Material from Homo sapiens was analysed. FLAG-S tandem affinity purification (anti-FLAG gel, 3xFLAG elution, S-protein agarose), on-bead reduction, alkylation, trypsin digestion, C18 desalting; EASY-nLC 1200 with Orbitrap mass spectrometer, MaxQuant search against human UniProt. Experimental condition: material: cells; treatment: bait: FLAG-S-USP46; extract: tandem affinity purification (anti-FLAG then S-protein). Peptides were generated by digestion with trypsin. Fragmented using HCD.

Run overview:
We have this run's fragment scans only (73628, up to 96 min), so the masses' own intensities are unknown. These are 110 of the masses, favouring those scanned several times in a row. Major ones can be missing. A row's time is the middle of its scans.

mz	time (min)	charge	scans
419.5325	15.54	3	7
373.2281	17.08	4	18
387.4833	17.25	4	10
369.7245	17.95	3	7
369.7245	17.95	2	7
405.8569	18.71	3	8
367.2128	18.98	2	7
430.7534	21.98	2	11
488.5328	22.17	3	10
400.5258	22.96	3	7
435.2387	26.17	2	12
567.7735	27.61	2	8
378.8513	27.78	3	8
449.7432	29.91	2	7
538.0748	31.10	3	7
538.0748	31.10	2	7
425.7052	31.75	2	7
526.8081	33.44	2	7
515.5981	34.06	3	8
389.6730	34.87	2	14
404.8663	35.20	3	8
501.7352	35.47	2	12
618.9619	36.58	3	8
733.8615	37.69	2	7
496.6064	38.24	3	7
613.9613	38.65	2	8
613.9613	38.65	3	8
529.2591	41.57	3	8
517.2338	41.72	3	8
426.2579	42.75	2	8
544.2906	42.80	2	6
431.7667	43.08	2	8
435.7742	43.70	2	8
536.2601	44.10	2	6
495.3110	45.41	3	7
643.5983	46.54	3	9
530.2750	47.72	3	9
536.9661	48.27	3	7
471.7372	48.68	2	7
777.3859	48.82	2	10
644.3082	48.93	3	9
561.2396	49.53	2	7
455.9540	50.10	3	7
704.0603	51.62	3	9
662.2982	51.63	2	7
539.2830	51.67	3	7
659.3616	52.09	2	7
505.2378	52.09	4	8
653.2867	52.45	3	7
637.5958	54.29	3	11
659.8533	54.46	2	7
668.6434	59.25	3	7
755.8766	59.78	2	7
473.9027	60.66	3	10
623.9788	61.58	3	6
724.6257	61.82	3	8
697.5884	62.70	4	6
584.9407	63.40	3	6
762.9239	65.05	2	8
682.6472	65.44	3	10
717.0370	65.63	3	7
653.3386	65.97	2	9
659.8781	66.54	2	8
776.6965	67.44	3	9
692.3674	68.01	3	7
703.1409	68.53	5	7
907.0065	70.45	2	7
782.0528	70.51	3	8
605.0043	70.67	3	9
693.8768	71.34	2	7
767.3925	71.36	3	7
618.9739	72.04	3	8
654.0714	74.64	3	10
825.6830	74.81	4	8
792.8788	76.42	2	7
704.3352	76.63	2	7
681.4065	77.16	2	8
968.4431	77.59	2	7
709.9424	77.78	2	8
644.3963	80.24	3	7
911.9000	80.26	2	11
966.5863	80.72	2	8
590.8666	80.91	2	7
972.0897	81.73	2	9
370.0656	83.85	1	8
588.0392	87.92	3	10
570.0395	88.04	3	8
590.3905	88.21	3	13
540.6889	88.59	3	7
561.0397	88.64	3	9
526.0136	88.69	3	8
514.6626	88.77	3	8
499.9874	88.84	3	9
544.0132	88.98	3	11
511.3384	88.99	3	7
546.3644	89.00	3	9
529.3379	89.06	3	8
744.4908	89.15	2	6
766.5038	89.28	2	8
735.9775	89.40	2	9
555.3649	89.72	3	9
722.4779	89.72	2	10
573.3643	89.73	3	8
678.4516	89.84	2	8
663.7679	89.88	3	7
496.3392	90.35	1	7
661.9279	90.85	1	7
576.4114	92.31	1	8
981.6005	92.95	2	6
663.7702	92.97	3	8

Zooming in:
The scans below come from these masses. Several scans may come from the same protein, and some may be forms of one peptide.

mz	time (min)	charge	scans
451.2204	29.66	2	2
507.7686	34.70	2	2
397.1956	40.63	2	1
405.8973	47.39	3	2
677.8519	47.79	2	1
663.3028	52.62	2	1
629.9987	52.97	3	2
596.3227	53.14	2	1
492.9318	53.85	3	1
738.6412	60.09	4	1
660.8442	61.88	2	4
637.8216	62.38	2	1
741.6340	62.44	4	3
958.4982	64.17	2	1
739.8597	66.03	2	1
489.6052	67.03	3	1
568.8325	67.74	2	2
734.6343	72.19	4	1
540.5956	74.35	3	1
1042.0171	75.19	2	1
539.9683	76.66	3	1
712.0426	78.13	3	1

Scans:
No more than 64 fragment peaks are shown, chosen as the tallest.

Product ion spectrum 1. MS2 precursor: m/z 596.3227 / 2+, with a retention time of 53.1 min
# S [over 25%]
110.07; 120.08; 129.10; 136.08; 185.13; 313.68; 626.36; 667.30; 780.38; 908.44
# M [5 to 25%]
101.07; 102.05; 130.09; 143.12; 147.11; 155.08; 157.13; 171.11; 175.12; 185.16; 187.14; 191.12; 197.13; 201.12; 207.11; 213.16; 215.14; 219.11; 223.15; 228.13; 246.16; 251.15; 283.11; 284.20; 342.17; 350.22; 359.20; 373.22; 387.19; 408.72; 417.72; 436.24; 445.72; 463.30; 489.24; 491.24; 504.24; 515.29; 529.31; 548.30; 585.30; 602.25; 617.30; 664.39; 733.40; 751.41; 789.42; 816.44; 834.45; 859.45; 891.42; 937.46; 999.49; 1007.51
Peptide call: LAVQIYEEAR
Chance of being right: 99%
From: ATP-dependent RNA helicase DDX3X (DDX3X, O00571) (or a close relative)
Annotation: 175.12 y_1 +R, 246.16 y_2 +A, 504.24 y_4 +EE, 667.30 y_5 +Y, 780.38 y_6 +I, 908.44 y_7 +Q, 1007.51 y_8 +V, 185.13 b_2 +LA, 284.20 b_3 +V, 891.42 y_7-NH3, 445.72 y_7-H2O++, 157.13 a_2, 101.07 Q immonium, 102.05 E immonium, 136.08 Y immonium

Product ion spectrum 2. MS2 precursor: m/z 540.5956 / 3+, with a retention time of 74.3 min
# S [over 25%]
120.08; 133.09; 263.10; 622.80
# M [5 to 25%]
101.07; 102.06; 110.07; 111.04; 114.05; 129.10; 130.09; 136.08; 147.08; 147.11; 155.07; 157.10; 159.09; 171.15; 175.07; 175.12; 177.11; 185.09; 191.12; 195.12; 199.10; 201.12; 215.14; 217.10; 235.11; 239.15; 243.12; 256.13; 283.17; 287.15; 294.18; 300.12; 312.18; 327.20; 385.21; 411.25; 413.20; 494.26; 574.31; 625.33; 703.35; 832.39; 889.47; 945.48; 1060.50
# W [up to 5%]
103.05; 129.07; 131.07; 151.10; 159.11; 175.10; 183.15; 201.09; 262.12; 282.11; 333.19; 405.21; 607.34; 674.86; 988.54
Peptide call: FDLPSDIEEYVHR
Chance of being right: 99%
From: ATP-dependent RNA helicase DDX3X (DDX3X, O00571) (or a close relative)
Annotation: 175.12 y_1 +R, 312.18 y_2 +H, 411.25 y_3 +V, 574.31 y_4 +Y, 703.35 y_5 +E, 832.39 y_6 +E, 945.48 y_7 +I, 1060.50 y_8 +D, 622.80 y_10++ +PS, 263.10 b_2 +FD, 235.11 a_2, 282.11 int(PSD-H2O), 300.12 int(PSD), 413.20 int(DLPS), 102.06 E immonium, 110.07 H immonium, 120.08 F immonium, 136.08 Y immonium

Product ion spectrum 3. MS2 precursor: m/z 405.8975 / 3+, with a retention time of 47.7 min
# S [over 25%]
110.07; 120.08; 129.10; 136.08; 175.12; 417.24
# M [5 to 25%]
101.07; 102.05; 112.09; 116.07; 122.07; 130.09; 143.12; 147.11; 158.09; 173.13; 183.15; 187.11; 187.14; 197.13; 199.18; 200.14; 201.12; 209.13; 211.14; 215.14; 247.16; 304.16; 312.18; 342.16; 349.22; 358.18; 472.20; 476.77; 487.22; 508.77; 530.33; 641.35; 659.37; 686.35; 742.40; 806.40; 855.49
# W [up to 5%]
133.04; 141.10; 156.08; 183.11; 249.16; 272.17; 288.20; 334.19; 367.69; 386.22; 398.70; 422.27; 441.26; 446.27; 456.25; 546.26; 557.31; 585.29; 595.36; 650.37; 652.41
Peptide call: AKPLM[+15.9949]ELIER
Chance of being right: 98%
From: Endothelin-converting enzyme 1 (ECE1, P42892)
Annotation: 175.12 y_1 +R, 304.16 y_2 +E, 417.24 y_3 +I, 209.13 y_3++, 530.33 y_4 +L, 659.37 y_5 +E, 806.40 y_6 +M[+15.9949], 508.77 y_8++ +PL, 200.14 b_2 +AK, 557.31 b_5 +PLM[+15.9949], 686.35 b_6 +E, 158.09 y_1-NH3, 641.35 y_5-H2O, 855.49 y_7-CH4SO, 476.77 y_8-CH4SO++, 183.11 b_2-NH3, 197.13 b_4-NH3++, 358.18 int(PLM[+15.9949]), 487.22 int(PLM[+15.9949]E), 102.05 E immonium, 112.09 R-NH3 immonium

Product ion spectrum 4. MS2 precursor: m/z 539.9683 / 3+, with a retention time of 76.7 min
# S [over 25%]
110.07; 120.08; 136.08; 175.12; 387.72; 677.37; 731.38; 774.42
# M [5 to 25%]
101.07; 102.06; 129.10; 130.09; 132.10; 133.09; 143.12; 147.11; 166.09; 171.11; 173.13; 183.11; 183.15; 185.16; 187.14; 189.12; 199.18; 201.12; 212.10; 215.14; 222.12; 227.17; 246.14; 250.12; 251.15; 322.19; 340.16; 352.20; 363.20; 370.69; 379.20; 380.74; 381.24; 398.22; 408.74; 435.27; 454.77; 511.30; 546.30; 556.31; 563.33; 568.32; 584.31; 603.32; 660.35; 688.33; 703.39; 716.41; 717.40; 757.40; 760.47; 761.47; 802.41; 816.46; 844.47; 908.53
Peptide call: FLHLGYLPNQLFR
Chance of being right: 99%
From: ATP-dependent RNA helicase DDX1 (DDX1, Q92499)
Annotation: 175.12 y_1 +R, 322.19 y_2 +F, 435.27 y_3 +L, 563.33 y_4 +Q, 677.37 y_5 +N, 774.42 y_6 +P, 387.72 y_6++, 398.22 b_3 +FLH, 511.30 b_4 +L, 568.32 b_5 +G, 731.38 b_6 +Y, 844.47 b_7 +L, 546.30 y_4-NH3, 660.35 y_5-NH3, 757.40 y_6-NH3, 379.20 y_6-NH3++, 703.39 a_6, 143.12 int(LG-CO), 171.11 int(LG), 212.10 int(PN), 251.15 int(LH), 340.16 int(PNQ), 101.07 Q immonium, 110.07 H immonium, 120.08 F immonium, 136.08 Y immonium

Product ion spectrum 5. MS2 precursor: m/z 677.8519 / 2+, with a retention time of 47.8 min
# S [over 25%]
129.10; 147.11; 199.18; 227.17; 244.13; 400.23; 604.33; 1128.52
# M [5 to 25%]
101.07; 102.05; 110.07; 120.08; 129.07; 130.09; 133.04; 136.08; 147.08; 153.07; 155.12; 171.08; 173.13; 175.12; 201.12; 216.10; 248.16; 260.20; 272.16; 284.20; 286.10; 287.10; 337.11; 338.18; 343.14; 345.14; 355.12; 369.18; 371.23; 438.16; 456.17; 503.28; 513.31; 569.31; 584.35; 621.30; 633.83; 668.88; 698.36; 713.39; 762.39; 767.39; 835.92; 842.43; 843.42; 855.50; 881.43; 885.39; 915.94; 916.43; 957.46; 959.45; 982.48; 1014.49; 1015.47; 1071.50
Peptide call: LLGGGDEEAIRPQ
Chance of being right: 99%
From: Endothelin-converting enzyme 1 (ECE1, P42892)
Annotation: 147.08 y_1 +Q, 244.13 y_2 +P, 400.23 y_3 +R, 513.31 y_4 +I, 584.35 y_5 +A, 713.39 y_6 +E, 842.43 y_7 +E, 957.46 y_8 +D, 1014.49 y_9 +G, 1071.50 y_10 +G, 1128.52 y_11 +G, 621.30 y_12++ +L, 227.17 b_2 +LL, 284.20 b_3 +G, 129.07 y_1-H2O, 199.18 a_2, 287.10 int(GGGD), 101.07 Q immonium, 102.05 E immonium

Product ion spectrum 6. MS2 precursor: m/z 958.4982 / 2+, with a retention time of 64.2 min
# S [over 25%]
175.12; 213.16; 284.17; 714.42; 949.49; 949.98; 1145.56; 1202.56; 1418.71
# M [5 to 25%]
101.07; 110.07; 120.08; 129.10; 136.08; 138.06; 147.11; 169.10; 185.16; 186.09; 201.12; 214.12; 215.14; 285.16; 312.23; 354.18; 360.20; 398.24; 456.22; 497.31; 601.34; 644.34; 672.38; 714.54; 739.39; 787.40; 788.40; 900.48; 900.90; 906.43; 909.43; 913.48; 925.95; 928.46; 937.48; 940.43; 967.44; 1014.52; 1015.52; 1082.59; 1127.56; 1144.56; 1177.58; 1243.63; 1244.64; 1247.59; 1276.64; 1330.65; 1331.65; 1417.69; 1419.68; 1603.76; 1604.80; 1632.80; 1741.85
Peptide call: [+27.9949]-VRPC[+57.0215]VVYGGADIGQQIR
Chance of being right: 75%
From: ATP-dependent RNA helicase DDX3X (DDX3X, O00571) (or a close relative), if the peptide is right
Annotation: 175.12 y_1 +R, 601.34 y_5, 714.42 y_6 +I, 900.48 y_8 +AD, 1014.52 y_10 +GG, 1177.58 y_11 +Y, 1276.64 y_12 +V, 1632.80 y_15 +PC[+57.0215]V, 284.17 b_2 +[+27.9949]-VR, 739.39 b_6, 1202.56 b_11, 1741.85 b_16, 949.49 precursor-H2O++, 949.98 precursor-NH3++, 186.09 int(GGA), 456.22 int(PC[+57.0215]VV), 101.07 Q immonium, 136.08 Y immonium

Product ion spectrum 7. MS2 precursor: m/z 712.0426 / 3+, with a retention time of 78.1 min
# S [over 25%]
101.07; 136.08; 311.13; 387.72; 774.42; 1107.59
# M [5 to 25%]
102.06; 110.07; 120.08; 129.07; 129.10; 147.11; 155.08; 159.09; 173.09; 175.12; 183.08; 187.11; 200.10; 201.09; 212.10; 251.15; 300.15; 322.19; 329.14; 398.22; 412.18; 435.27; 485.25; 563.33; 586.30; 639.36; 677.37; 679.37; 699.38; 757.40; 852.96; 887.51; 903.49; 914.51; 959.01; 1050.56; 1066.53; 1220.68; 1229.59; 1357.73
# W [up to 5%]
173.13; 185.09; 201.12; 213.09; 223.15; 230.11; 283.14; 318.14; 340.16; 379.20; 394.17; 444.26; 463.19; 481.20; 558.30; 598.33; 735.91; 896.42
Relative to scan 4, this peptide measures about 516.22 Da heavier. Shared peaks include scan 4's y_1, y_2, y_3, y_4, y_5, y_6 and y_6++.
Peptide call: EAQTSFLHLGYLPNQLFR
Chance of being right: 99%
From: ATP-dependent RNA helicase DDX1 (DDX1, Q92499)
Annotation: 175.12 y_1 +R, 322.19 y_2 +F, 435.27 y_3 +L, 563.33 y_4 +Q, 677.37 y_5 +N, 774.42 y_6 +P, 387.72 y_6++, 887.51 y_7 +L, 444.26 y_7++, 1050.56 y_8 +Y, 1107.59 y_9 +G, 1220.68 y_10 +L, 1357.73 y_11 +H, 679.37 y_11++, 735.91 y_12++ +L, 852.96 y_14++ +SF, 903.49 y_15++ +T, 201.09 b_2 +EA, 329.14 b_3 +Q, 757.40 y_6-NH3, 379.20 y_6-NH3++, 959.01 y_16-NH3++, 183.08 b_2-H2O, 311.13 b_3-H2O, 412.18 b_4-H2O, 896.42 b_8-H2O, 1066.53 b_10-H2O, 1229.59 b_11-H2O, 102.06 a_1, 173.09 a_2, 200.10 int(AQ), 212.10 int(PN), 223.15 int(LH-CO), 230.11 int(QT), 251.15 int(LH), 340.16 int(PNQ), 398.22 int(FLH), 485.25 int(SFLH), 101.07 Q immonium, 110.07 H immonium, 120.08 F immonium, 136.08 Y immonium

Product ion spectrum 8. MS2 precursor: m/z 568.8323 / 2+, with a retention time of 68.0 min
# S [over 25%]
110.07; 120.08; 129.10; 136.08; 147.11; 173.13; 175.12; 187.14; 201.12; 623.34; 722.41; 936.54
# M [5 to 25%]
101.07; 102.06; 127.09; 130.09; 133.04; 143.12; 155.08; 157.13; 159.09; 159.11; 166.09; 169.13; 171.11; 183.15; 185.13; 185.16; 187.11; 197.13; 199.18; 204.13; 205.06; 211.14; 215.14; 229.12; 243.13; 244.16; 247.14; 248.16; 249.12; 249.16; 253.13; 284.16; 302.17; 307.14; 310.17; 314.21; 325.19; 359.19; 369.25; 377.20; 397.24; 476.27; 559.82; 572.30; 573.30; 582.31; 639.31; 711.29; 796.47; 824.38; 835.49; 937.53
Peptide call: SLTLVFVETK
Chance of being right: 99%
From: ATP-dependent RNA helicase DDX3X (DDX3X, O00571) (or a close relative)
Annotation: 147.11 y_1 +K, 248.16 y_2 +T, 377.20 y_3 +E, 476.27 y_4 +V, 623.34 y_5 +F, 722.41 y_6 +V, 835.49 y_7 +L, 936.54 y_8 +T, 201.12 b_2 +SL, 302.17 b_3 +T, 129.10 y_1-H2O, 130.09 y_1-NH3, 359.19 y_3-H2O, 284.16 b_3-H2O, 397.24 b_4-H2O, 173.13 a_2, 187.14 int(LT-CO), 197.13 int(LT-H2O), 215.14 int(LT), 229.12 int(VE), 247.14 int(VF), 314.21 int(TLV), 102.06 E immonium, 120.08 F immonium

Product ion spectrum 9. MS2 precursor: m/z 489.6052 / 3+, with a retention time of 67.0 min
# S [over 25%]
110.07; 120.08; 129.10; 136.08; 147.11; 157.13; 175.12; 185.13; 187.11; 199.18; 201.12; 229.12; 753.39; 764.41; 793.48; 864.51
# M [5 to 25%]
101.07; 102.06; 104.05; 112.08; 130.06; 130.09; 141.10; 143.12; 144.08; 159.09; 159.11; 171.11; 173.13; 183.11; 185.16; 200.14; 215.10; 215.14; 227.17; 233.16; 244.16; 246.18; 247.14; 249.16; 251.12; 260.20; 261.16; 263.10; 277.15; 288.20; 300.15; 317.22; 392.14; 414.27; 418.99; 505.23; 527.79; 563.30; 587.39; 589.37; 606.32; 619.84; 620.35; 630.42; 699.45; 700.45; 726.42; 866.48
Peptide call: DILADVNHPFVVK
Chance of being right: 95%
From: Ribosomal protein S6 kinase alpha-1 (RPS6KA1, Q15418)
Annotation: 147.11 y_1 +K, 246.18 y_2 +V, 173.13 y_3++ +V, 589.37 y_5 +PF, 726.42 y_6 +H, 527.79 y_9++ +DVN, 563.30 y_10++ +A, 619.84 y_11++ +L, 229.12 b_2 +DI, 129.10 y_1-H2O, 130.09 y_1-NH3, 201.12 a_2, 300.15 int(LAD), 110.07 H immonium, 120.08 F immonium, 620.35 y_11++ isotope
Looks chimeric with: IAYSLLGLK, 2+, precursor 489.31. Ions: 185.13 b_2, 260.20 y_2, 317.22 y_3, 630.42 y_6, 793.48 y_7, 864.51 y_8

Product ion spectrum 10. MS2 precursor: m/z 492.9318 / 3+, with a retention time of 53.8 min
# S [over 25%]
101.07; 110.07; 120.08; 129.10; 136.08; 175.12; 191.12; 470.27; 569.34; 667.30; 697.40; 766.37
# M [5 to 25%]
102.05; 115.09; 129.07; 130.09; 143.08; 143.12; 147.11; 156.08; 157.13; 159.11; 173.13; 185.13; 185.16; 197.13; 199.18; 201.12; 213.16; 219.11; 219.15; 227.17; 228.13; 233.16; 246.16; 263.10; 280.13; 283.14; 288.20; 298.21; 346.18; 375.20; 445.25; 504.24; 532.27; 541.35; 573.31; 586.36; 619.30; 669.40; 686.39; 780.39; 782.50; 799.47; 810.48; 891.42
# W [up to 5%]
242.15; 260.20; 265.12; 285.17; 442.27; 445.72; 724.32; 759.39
Against scan 1, the neutral mass is about 285.14 Da heavier. Shared peaks include that scan's y_1, y_2, y_4, y_5 and y_6. Shifted by that mass: scan 1's b_2 to 470.27 (b_4 here), b_3 to 569.34 (b_5 here).
Peptide call: RELAVQIYEEAR
Chance of being right: 99%
From: ATP-dependent RNA helicase DDX3X (DDX3X, O00571) (or a close relative)
Annotation: 175.12 y_1 +R, 246.16 y_2 +A, 375.20 y_3 +E, 504.24 y_4 +E, 667.30 y_5 +Y, 780.39 y_6 +I, 470.27 b_4, 569.34 b_5 +V, 285.17 b_5++, 697.40 b_6 +Q, 810.48 b_7 +I, 891.42 y_7-NH3, 445.72 y_7-H2O++, 191.12 b_3-H2O++, 442.27 a_4, 669.40 a_6, 101.07 Q immonium, 102.05 E immonium, 136.08 Y immonium

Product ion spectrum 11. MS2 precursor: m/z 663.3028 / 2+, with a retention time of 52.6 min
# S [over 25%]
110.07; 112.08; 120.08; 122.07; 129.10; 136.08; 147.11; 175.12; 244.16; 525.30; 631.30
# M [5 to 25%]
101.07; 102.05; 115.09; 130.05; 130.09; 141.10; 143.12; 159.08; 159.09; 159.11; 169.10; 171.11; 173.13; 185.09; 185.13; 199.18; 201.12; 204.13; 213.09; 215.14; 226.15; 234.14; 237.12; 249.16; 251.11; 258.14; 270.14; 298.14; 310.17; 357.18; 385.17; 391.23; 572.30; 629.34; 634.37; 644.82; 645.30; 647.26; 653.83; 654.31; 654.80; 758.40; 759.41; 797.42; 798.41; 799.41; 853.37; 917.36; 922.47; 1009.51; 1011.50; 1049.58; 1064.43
Peptide call: no peptide assigned

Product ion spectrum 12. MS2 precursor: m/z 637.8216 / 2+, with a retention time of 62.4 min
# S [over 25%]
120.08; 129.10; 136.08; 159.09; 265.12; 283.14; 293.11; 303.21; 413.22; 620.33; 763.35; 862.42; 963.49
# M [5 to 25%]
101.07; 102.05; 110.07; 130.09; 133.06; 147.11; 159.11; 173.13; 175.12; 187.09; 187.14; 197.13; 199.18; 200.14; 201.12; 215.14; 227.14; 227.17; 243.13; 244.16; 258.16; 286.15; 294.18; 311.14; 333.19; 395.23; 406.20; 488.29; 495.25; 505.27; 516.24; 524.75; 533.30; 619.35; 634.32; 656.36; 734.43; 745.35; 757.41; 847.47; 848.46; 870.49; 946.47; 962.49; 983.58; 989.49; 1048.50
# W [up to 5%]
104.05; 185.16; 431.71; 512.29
Peptide call: [+27.9949]-VVWVEESDKR
Chance of being right: 85%
From: ATP-dependent RNA helicase DDX3X (DDX3X, O00571)
Annotation: 175.12 y_1 +R, 303.21 y_2 +K, 505.27 y_4 +SD, 634.32 y_5 +E, 763.35 y_6 +E, 862.42 y_7 +V, 431.71 y_7++, 1048.50 y_8 +W, 524.75 y_8++, 227.14 b_2 +[+27.9949]-VV, 413.22 b_3 +W, 512.29 b_4 +V, 745.35 y_6-H2O, 516.24 y_8-NH3++, 102.05 E immonium, 159.09 W immonium

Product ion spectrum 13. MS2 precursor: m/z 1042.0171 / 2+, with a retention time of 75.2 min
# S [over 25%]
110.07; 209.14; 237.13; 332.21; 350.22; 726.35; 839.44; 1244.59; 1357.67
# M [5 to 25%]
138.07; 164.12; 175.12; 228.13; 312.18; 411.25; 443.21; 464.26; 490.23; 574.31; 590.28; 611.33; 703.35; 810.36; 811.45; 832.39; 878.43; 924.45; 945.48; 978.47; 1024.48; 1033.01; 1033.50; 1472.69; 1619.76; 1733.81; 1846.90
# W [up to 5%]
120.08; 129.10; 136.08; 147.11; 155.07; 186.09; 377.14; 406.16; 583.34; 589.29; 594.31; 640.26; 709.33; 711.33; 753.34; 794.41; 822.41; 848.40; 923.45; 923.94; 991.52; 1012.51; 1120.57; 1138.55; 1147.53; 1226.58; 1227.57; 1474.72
Against scan 2, this peptide measures about 463.25 Da heavier. Shared peaks include that scan's y_1, y_2, y_3, y_4, y_5, y_6 and y_7. Shifted by that mass: that scan's b_2 to 726.35 (b_6 here).
Peptide call: HVINFDLPSDIEEYVHR
Chance of being right: 99%
From: ATP-dependent RNA helicase DDX3X (DDX3X, O00571) (or a close relative)
Annotation: 175.12 y_1 +R, 312.18 y_2 +H, 411.25 y_3 +V, 574.31 y_4 +Y, 703.35 y_5 +E, 832.39 y_6 +E, 945.48 y_7 +I, 1147.53 y_9 +SD, 1244.59 y_10 +P, 1357.67 y_11 +L, 1472.69 y_12 +D, 1619.76 y_13 +F, 1733.81 y_14 +N, 1846.90 y_15 +I, 923.94 y_15++, 237.13 b_2 +HV, 350.22 b_3 +I, 464.26 b_4 +N, 611.33 b_5 +F, 726.35 b_6 +D, 839.44 b_7 +L, 1138.55 b_10 +PSD, 1226.58 y_10-H2O, 1227.57 y_10-NH3, 332.21 b_3-H2O, 709.33 b_6-NH3, 822.41 b_7-NH3, 209.14 a_2, 583.34 a_5, 811.45 a_7, 1033.01 precursor-H2O++, 1033.50 precursor-NH3++, 228.13 int(IN), 377.14 int(NFD), 490.23 int(INFD), 110.07 H immonium, 120.08 F immonium, 136.08 Y immonium, 924.45 y_15++ isotope

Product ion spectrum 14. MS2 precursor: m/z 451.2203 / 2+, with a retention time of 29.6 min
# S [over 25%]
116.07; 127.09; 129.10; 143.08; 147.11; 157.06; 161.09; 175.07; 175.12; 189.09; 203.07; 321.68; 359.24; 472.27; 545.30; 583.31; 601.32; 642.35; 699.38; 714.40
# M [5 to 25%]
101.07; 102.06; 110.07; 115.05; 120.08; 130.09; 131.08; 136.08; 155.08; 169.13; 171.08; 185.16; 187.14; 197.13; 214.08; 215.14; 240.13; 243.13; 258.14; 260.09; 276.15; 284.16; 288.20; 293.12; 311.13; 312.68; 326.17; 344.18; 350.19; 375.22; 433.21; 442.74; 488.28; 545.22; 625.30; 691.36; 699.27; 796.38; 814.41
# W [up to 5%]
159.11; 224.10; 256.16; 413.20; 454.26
Peptide call: SDGPGEALR
Chance of being right: 99%
From: ATP-dependent RNA helicase DDX3X (DDX3X, O00571)
Annotation: 175.12 y_1 +R, 288.20 y_2 +L, 359.24 y_3 +A, 488.28 y_4 +E, 545.30 y_5 +G, 642.35 y_6 +P, 321.68 y_6++, 699.38 y_7 +G, 350.19 y_7++, 814.41 y_8 +D, 203.07 b_2 +SD, 260.09 b_3 +G, 312.68 y_6-H2O++, 796.38 y_8-H2O, 175.07 a_2, 102.06 E immonium

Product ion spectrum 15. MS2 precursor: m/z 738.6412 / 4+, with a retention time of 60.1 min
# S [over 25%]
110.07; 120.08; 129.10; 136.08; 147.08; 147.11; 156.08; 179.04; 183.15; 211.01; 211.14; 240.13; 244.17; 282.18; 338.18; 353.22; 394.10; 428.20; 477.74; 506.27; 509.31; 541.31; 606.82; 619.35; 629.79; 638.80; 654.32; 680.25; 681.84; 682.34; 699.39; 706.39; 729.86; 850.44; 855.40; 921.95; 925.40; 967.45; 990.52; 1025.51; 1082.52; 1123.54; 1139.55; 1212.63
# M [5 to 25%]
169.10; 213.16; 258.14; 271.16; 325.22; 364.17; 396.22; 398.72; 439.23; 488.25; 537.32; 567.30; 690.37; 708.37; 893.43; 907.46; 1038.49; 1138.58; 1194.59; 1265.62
Peptide call: HNLITEM[+15.9949]VALNPDFKPPADYKPPATR
Chance of being right: 90%
From: Splicing factor 1 (SF1, Q15637)
Annotation: 541.31 y_5, 271.16 y_5++, 1212.63 y_11, 606.82 y_11++, 850.44 y_15++, 567.30 y_15+++, 907.46 y_16++ +N, 708.37 b_6, 855.40 b_7 +M[+15.9949], 428.20 b_7++, 477.74 b_8++ +V, 1025.51 b_9 +A, 1138.58 b_10 +L, 990.52 y_18-H2O++, 396.22 int(ALNP), 488.25 int(PDFK), 110.07 H immonium, 120.08 F immonium, 136.08 Y immonium

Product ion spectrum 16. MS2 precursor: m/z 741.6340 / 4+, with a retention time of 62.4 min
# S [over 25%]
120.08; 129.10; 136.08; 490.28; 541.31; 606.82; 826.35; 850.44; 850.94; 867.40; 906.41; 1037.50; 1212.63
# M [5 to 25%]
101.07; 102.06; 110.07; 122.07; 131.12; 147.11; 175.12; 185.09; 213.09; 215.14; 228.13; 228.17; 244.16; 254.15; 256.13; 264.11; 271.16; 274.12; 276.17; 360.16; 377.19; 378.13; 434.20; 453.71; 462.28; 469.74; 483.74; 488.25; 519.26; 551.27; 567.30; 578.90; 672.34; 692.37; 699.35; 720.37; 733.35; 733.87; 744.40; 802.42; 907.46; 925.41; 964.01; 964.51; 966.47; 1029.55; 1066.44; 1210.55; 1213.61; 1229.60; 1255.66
Peptide call: none found

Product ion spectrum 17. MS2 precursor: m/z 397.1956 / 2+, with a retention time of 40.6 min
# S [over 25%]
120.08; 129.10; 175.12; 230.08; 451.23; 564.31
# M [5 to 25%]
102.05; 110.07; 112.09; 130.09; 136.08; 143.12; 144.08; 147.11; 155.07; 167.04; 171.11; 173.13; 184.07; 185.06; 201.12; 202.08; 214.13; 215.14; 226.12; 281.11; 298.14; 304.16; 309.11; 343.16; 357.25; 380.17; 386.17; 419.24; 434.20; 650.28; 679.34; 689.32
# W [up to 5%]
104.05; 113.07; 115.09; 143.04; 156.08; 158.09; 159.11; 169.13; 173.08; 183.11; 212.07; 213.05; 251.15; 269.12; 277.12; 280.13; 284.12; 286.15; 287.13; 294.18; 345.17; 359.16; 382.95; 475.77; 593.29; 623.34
Peptide call: GGDLFT[+27.9949]R
Chance of being right: 90%
From: Ribosomal protein S6 kinase alpha-1 (RPS6KA1, Q15418) (or a close relative)
Annotation: 175.12 y_1 +R, 304.16 y_2 +T[+27.9949], 451.23 y_3 +F, 564.31 y_4 +L, 679.34 y_5 +D, 230.08 b_3 +GGD, 343.16 b_4 +L, 158.09 y_1-NH3, 286.15 y_2-H2O, 287.13 y_2-NH3, 434.20 y_3-NH3, 212.07 b_3-H2O, 202.08 a_3, 277.12 int(FT[+27.9949]), 112.09 R-NH3 immonium, 120.08 F immonium

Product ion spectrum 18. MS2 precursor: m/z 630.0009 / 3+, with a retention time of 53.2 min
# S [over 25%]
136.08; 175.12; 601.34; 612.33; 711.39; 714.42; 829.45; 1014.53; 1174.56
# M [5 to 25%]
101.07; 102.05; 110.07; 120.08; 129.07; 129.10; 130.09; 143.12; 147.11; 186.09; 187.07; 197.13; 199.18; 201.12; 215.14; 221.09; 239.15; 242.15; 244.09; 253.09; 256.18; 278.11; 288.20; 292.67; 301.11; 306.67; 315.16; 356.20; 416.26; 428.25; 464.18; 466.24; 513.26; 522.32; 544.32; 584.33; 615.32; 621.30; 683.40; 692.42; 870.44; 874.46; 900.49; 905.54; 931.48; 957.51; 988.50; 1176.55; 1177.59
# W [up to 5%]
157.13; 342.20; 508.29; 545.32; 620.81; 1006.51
Peptide call: VRPC[+57.0215]VVYGGADIGQQIR
Chance of being right: 99%
From: ATP-dependent RNA helicase DDX3X (DDX3X, O00571) (or a close relative)
Annotation: 175.12 y_1 +R, 288.20 y_2 +I, 416.26 y_3 +Q, 544.32 y_4 +Q, 601.34 y_5 +G, 714.42 y_6 +I, 829.45 y_7 +D, 900.49 y_8 +A, 957.51 y_9 +G, 1014.53 y_10 +G, 1177.59 y_11 +Y, 256.18 b_2 +VR, 513.26 b_4 +PC[+57.0215], 612.33 b_5 +V, 306.67 b_5++, 711.39 b_6 +V, 356.20 b_6++, 874.46 b_7 +Y, 931.48 b_8 +G, 466.24 b_8++, 988.50 b_9 +G, 1174.56 b_11 +AD, 239.15 b_2-NH3, 120.08 b_2-NH3++, 584.33 a_5, 683.40 a_6, 129.07 int(GA), 186.09 int(GQ), 187.07 int(AD), 221.09 int(YG), 242.15 int(QI), 244.09 int(GAD), 278.11 int(YGG), 301.11 int(GGAD), 101.07 Q immonium, 136.08 Y immonium

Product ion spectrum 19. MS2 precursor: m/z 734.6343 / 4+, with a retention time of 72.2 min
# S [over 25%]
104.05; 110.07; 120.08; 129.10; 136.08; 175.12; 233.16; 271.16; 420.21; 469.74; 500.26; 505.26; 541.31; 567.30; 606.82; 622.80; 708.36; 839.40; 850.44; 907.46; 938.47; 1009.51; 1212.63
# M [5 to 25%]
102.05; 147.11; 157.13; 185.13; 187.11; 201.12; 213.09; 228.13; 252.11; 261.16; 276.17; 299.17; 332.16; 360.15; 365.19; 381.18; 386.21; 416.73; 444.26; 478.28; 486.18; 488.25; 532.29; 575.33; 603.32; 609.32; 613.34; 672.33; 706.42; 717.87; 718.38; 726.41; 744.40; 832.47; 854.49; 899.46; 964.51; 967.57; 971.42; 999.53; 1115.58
Relative to scan 15, this peptide measures about 16.03 Da lighter. The peaks in common include that scan's b_6, y_5, y_5++, y_11, y_11++, y_15++, y_15+++ and y_16++.
Peptide call: HNLITEMVALNPDFKPPADYKPPATR
Chance of being right: 99%
From: Splicing factor 1 (SF1, Q15637)
Annotation: 175.12 y_1 +R, 276.17 y_2 +T, 444.26 y_4 +PA, 541.31 y_5 +P, 271.16 y_5++, 832.47 y_7 +YK, 416.73 y_7++, 1115.58 y_10 +PAD, 1212.63 y_11 +P, 606.82 y_11++, 744.40 y_13++ +FK, 850.44 y_15++ +PD, 567.30 y_15+++, 907.46 y_16++ +N, 999.53 y_18++ +AL, 252.11 b_2 +HN, 365.19 b_3 +L, 478.28 b_4 +I, 708.36 b_6 +TE, 839.40 b_7 +M, 420.21 b_7++, 938.47 b_8 +V, 469.74 b_8++, 1009.51 b_9 +A, 505.26 b_9++, 157.13 int(AL-CO), 185.13 int(AL), 213.09 int(PD), 228.13 int(NL), 299.17 int(ALN), 360.15 int(EMV), 381.18 int(PPAD), 488.25 int(PDFK), 672.33 int(PPADYK), 102.05 E immonium, 104.05 M immonium, 110.07 H immonium, 120.08 F immonium, 136.08 Y immonium

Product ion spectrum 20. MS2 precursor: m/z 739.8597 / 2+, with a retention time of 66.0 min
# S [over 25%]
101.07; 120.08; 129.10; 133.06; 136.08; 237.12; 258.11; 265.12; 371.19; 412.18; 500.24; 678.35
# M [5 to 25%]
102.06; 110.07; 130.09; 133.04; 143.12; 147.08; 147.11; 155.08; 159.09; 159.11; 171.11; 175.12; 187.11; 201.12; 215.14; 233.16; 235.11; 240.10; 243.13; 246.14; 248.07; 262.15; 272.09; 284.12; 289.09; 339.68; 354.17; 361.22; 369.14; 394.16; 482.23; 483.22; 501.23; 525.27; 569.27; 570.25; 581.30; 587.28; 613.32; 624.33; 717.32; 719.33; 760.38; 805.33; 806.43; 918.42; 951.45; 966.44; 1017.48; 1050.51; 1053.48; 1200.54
Peptide call: LEQELFSGGNTGIN
Chance of being right: 99%
From: ATP-dependent RNA helicase DDX3X (DDX3X, O00571) (or a close relative)
Annotation: 133.06 y_1 +N, 246.14 y_2 +I, 719.33 y_8, 243.13 b_2 +LE, 371.19 b_3 +Q, 500.24 b_4 +E, 613.32 b_5 +L, 760.38 b_6 +F, 501.23 y_5-NH3, 354.17 b_3-NH3, 482.23 b_4-H2O, 215.14 a_2, 101.07 Q immonium, 102.06 E immonium, 120.08 F immonium

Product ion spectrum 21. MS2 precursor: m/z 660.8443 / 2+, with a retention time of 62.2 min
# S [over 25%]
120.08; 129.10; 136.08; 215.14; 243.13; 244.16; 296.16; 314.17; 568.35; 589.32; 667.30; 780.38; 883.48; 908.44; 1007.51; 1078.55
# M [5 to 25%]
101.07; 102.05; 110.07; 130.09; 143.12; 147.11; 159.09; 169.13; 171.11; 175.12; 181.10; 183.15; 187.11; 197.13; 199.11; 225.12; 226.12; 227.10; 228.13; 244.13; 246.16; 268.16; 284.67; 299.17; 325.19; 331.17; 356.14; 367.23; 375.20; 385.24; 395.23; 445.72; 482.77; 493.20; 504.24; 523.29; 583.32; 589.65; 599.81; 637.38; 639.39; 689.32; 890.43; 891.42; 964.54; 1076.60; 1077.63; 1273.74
Against scan 1, the neutral mass is about 129.04 Da heavier. Recurring here: scan 1's y_1, y_2, y_4, y_5, y_6, y_7 and y_8. Moved by the same mass: that scan's b_2 to 314.17 (b_3 here).
Peptide call: ELAVQIYEEAR
Chance of being right: 99%
From: ATP-dependent RNA helicase DDX3X (DDX3X, O00571) (or a close relative)
Annotation: 175.12 y_1 +R, 246.16 y_2 +A, 375.20 y_3 +E, 504.24 y_4 +E, 667.30 y_5 +Y, 780.38 y_6 +I, 908.44 y_7 +Q, 1007.51 y_8 +V, 1078.55 y_9 +A, 243.13 b_2 +EL, 314.17 b_3 +A, 890.43 y_7-H2O, 891.42 y_7-NH3, 445.72 y_7-H2O++, 225.12 b_2-H2O, 296.16 b_3-H2O, 395.23 b_4-H2O, 523.29 b_5-H2O, 102.05 a_1, 215.14 a_2, 143.12 int(AV-CO), 171.11 int(AV), 228.13 int(VQ), 299.17 int(AVQ), 101.07 Q immonium, 136.08 Y immonium

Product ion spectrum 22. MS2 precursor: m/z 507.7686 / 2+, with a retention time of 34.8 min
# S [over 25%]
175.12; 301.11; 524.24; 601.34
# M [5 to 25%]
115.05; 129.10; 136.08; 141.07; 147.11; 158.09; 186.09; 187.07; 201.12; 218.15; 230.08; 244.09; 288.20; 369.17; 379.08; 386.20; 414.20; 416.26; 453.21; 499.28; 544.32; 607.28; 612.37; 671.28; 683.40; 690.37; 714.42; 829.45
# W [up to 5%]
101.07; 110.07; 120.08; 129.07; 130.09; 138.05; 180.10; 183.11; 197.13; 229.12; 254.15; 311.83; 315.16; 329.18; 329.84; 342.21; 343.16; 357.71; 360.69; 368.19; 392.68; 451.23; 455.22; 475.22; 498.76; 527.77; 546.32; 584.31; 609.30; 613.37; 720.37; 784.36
Relative to scan 18, this peptide measures about 873.46 Da lighter. Shared peaks include scan 18's y_1, y_2, y_3, y_4, y_5, y_6 and y_7. Shifted by that mass: scan 18's b_9 to 115.05 (b_2 here), b_11 to 301.11 (b_4 here).
Peptide call: GGADIGQQIR
Chance of being right: 99%
From: ATP-dependent RNA helicase DDX3X (DDX3X, O00571) (or a close relative)
Annotation: 175.12 y_1 +R, 288.20 y_2 +I, 416.26 y_3 +Q, 544.32 y_4 +Q, 601.34 y_5 +G, 714.42 y_6 +I, 357.71 y_6++, 829.45 y_7 +D, 115.05 b_2 +GG, 186.09 b_3 +A, 301.11 b_4 +D, 414.20 b_5 +I, 584.31 y_5-NH3, 453.21 b_6-H2O, 158.09 a_3, 386.20 a_5, 498.76 precursor-H2O++, 129.07 int(GA), 187.07 int(AD), 201.12 int(DI-CO), 229.12 int(DI), 244.09 int(GAD), 101.07 Q immonium

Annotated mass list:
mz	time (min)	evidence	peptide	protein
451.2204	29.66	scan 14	SDGPGEALR	DDX3X
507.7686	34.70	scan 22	GGADIGQQIR	DDX3X (or a close relative)
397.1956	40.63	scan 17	GGDLFT[+27.9949]R	RPS6KA1 (or a close relative)
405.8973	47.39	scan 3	AKPLM[+15.9949]ELIER	ECE1
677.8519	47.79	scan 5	LLGGGDEEAIRPQ	ECE1
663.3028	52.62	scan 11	no label	-
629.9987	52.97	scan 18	VRPC[+57.0215]VVYGGADIGQQIR	DDX3X (or a close relative)
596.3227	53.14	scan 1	LAVQIYEEAR	DDX3X (or a close relative)
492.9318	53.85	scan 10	RELAVQIYEEAR	DDX3X (or a close relative)
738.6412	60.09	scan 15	HNLITEM[+15.9949]VALNPDFKPPADYKPPATR	SF1
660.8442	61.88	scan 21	ELAVQIYEEAR	DDX3X (or a close relative)
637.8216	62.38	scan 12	[+27.9949]-VVWVEESDKR	DDX3X
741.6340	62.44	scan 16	no label	-
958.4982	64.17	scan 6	[+27.9949]-VRPC[+57.0215]VVYGGADIGQQIR (uncertain)	DDX3X (or a close relative), if the peptide is right
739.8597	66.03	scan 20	LEQELFSGGNTGIN	DDX3X (or a close relative)
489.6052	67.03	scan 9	DILADVNHPFVVK	RPS6KA1
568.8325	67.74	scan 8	SLTLVFVETK	DDX3X (or a close relative)
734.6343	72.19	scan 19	HNLITEMVALNPDFKPPADYKPPATR	SF1
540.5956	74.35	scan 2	FDLPSDIEEYVHR	DDX3X (or a close relative)
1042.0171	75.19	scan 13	HVINFDLPSDIEEYVHR	DDX3X (or a close relative)
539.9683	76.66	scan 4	FLHLGYLPNQLFR	DDX1
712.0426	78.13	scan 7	EAQTSFLHLGYLPNQLFR	DDX1

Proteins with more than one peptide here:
- Scans 1, 2, 8, 10, 12, 13, 14, 18, 20, 21 and 22: 11 peptides of ATP-dependent RNA helicase DDX3X (DDX3X, O00571). These scans cover residues 146-159, 244-252, 276-287, 295-311, 419-428, 442-451 and 512-528 of its 662 residues. 9 of the peptides could also come from a close relative. Scan 6 may belong here too.
- Scans 3 and 5: 2 peptides of Endothelin-converting enzyme 1 (ECE1, P42892). These scans cover residues 196-205 and 291-303 of its 770 residues.
- Scans 4 and 7: 2 peptides of ATP-dependent RNA helicase DDX1 (DDX1, Q92499). These scans cover residues 721-738 of its 740 residues.
- Scans 9 and 17: 2 peptides of Ribosomal protein S6 kinase alpha-1 (RPS6KA1, Q15418). These scans cover residues 114-126 and 146-152 of its 735 residues. 1 of the peptides could also come from a close relative.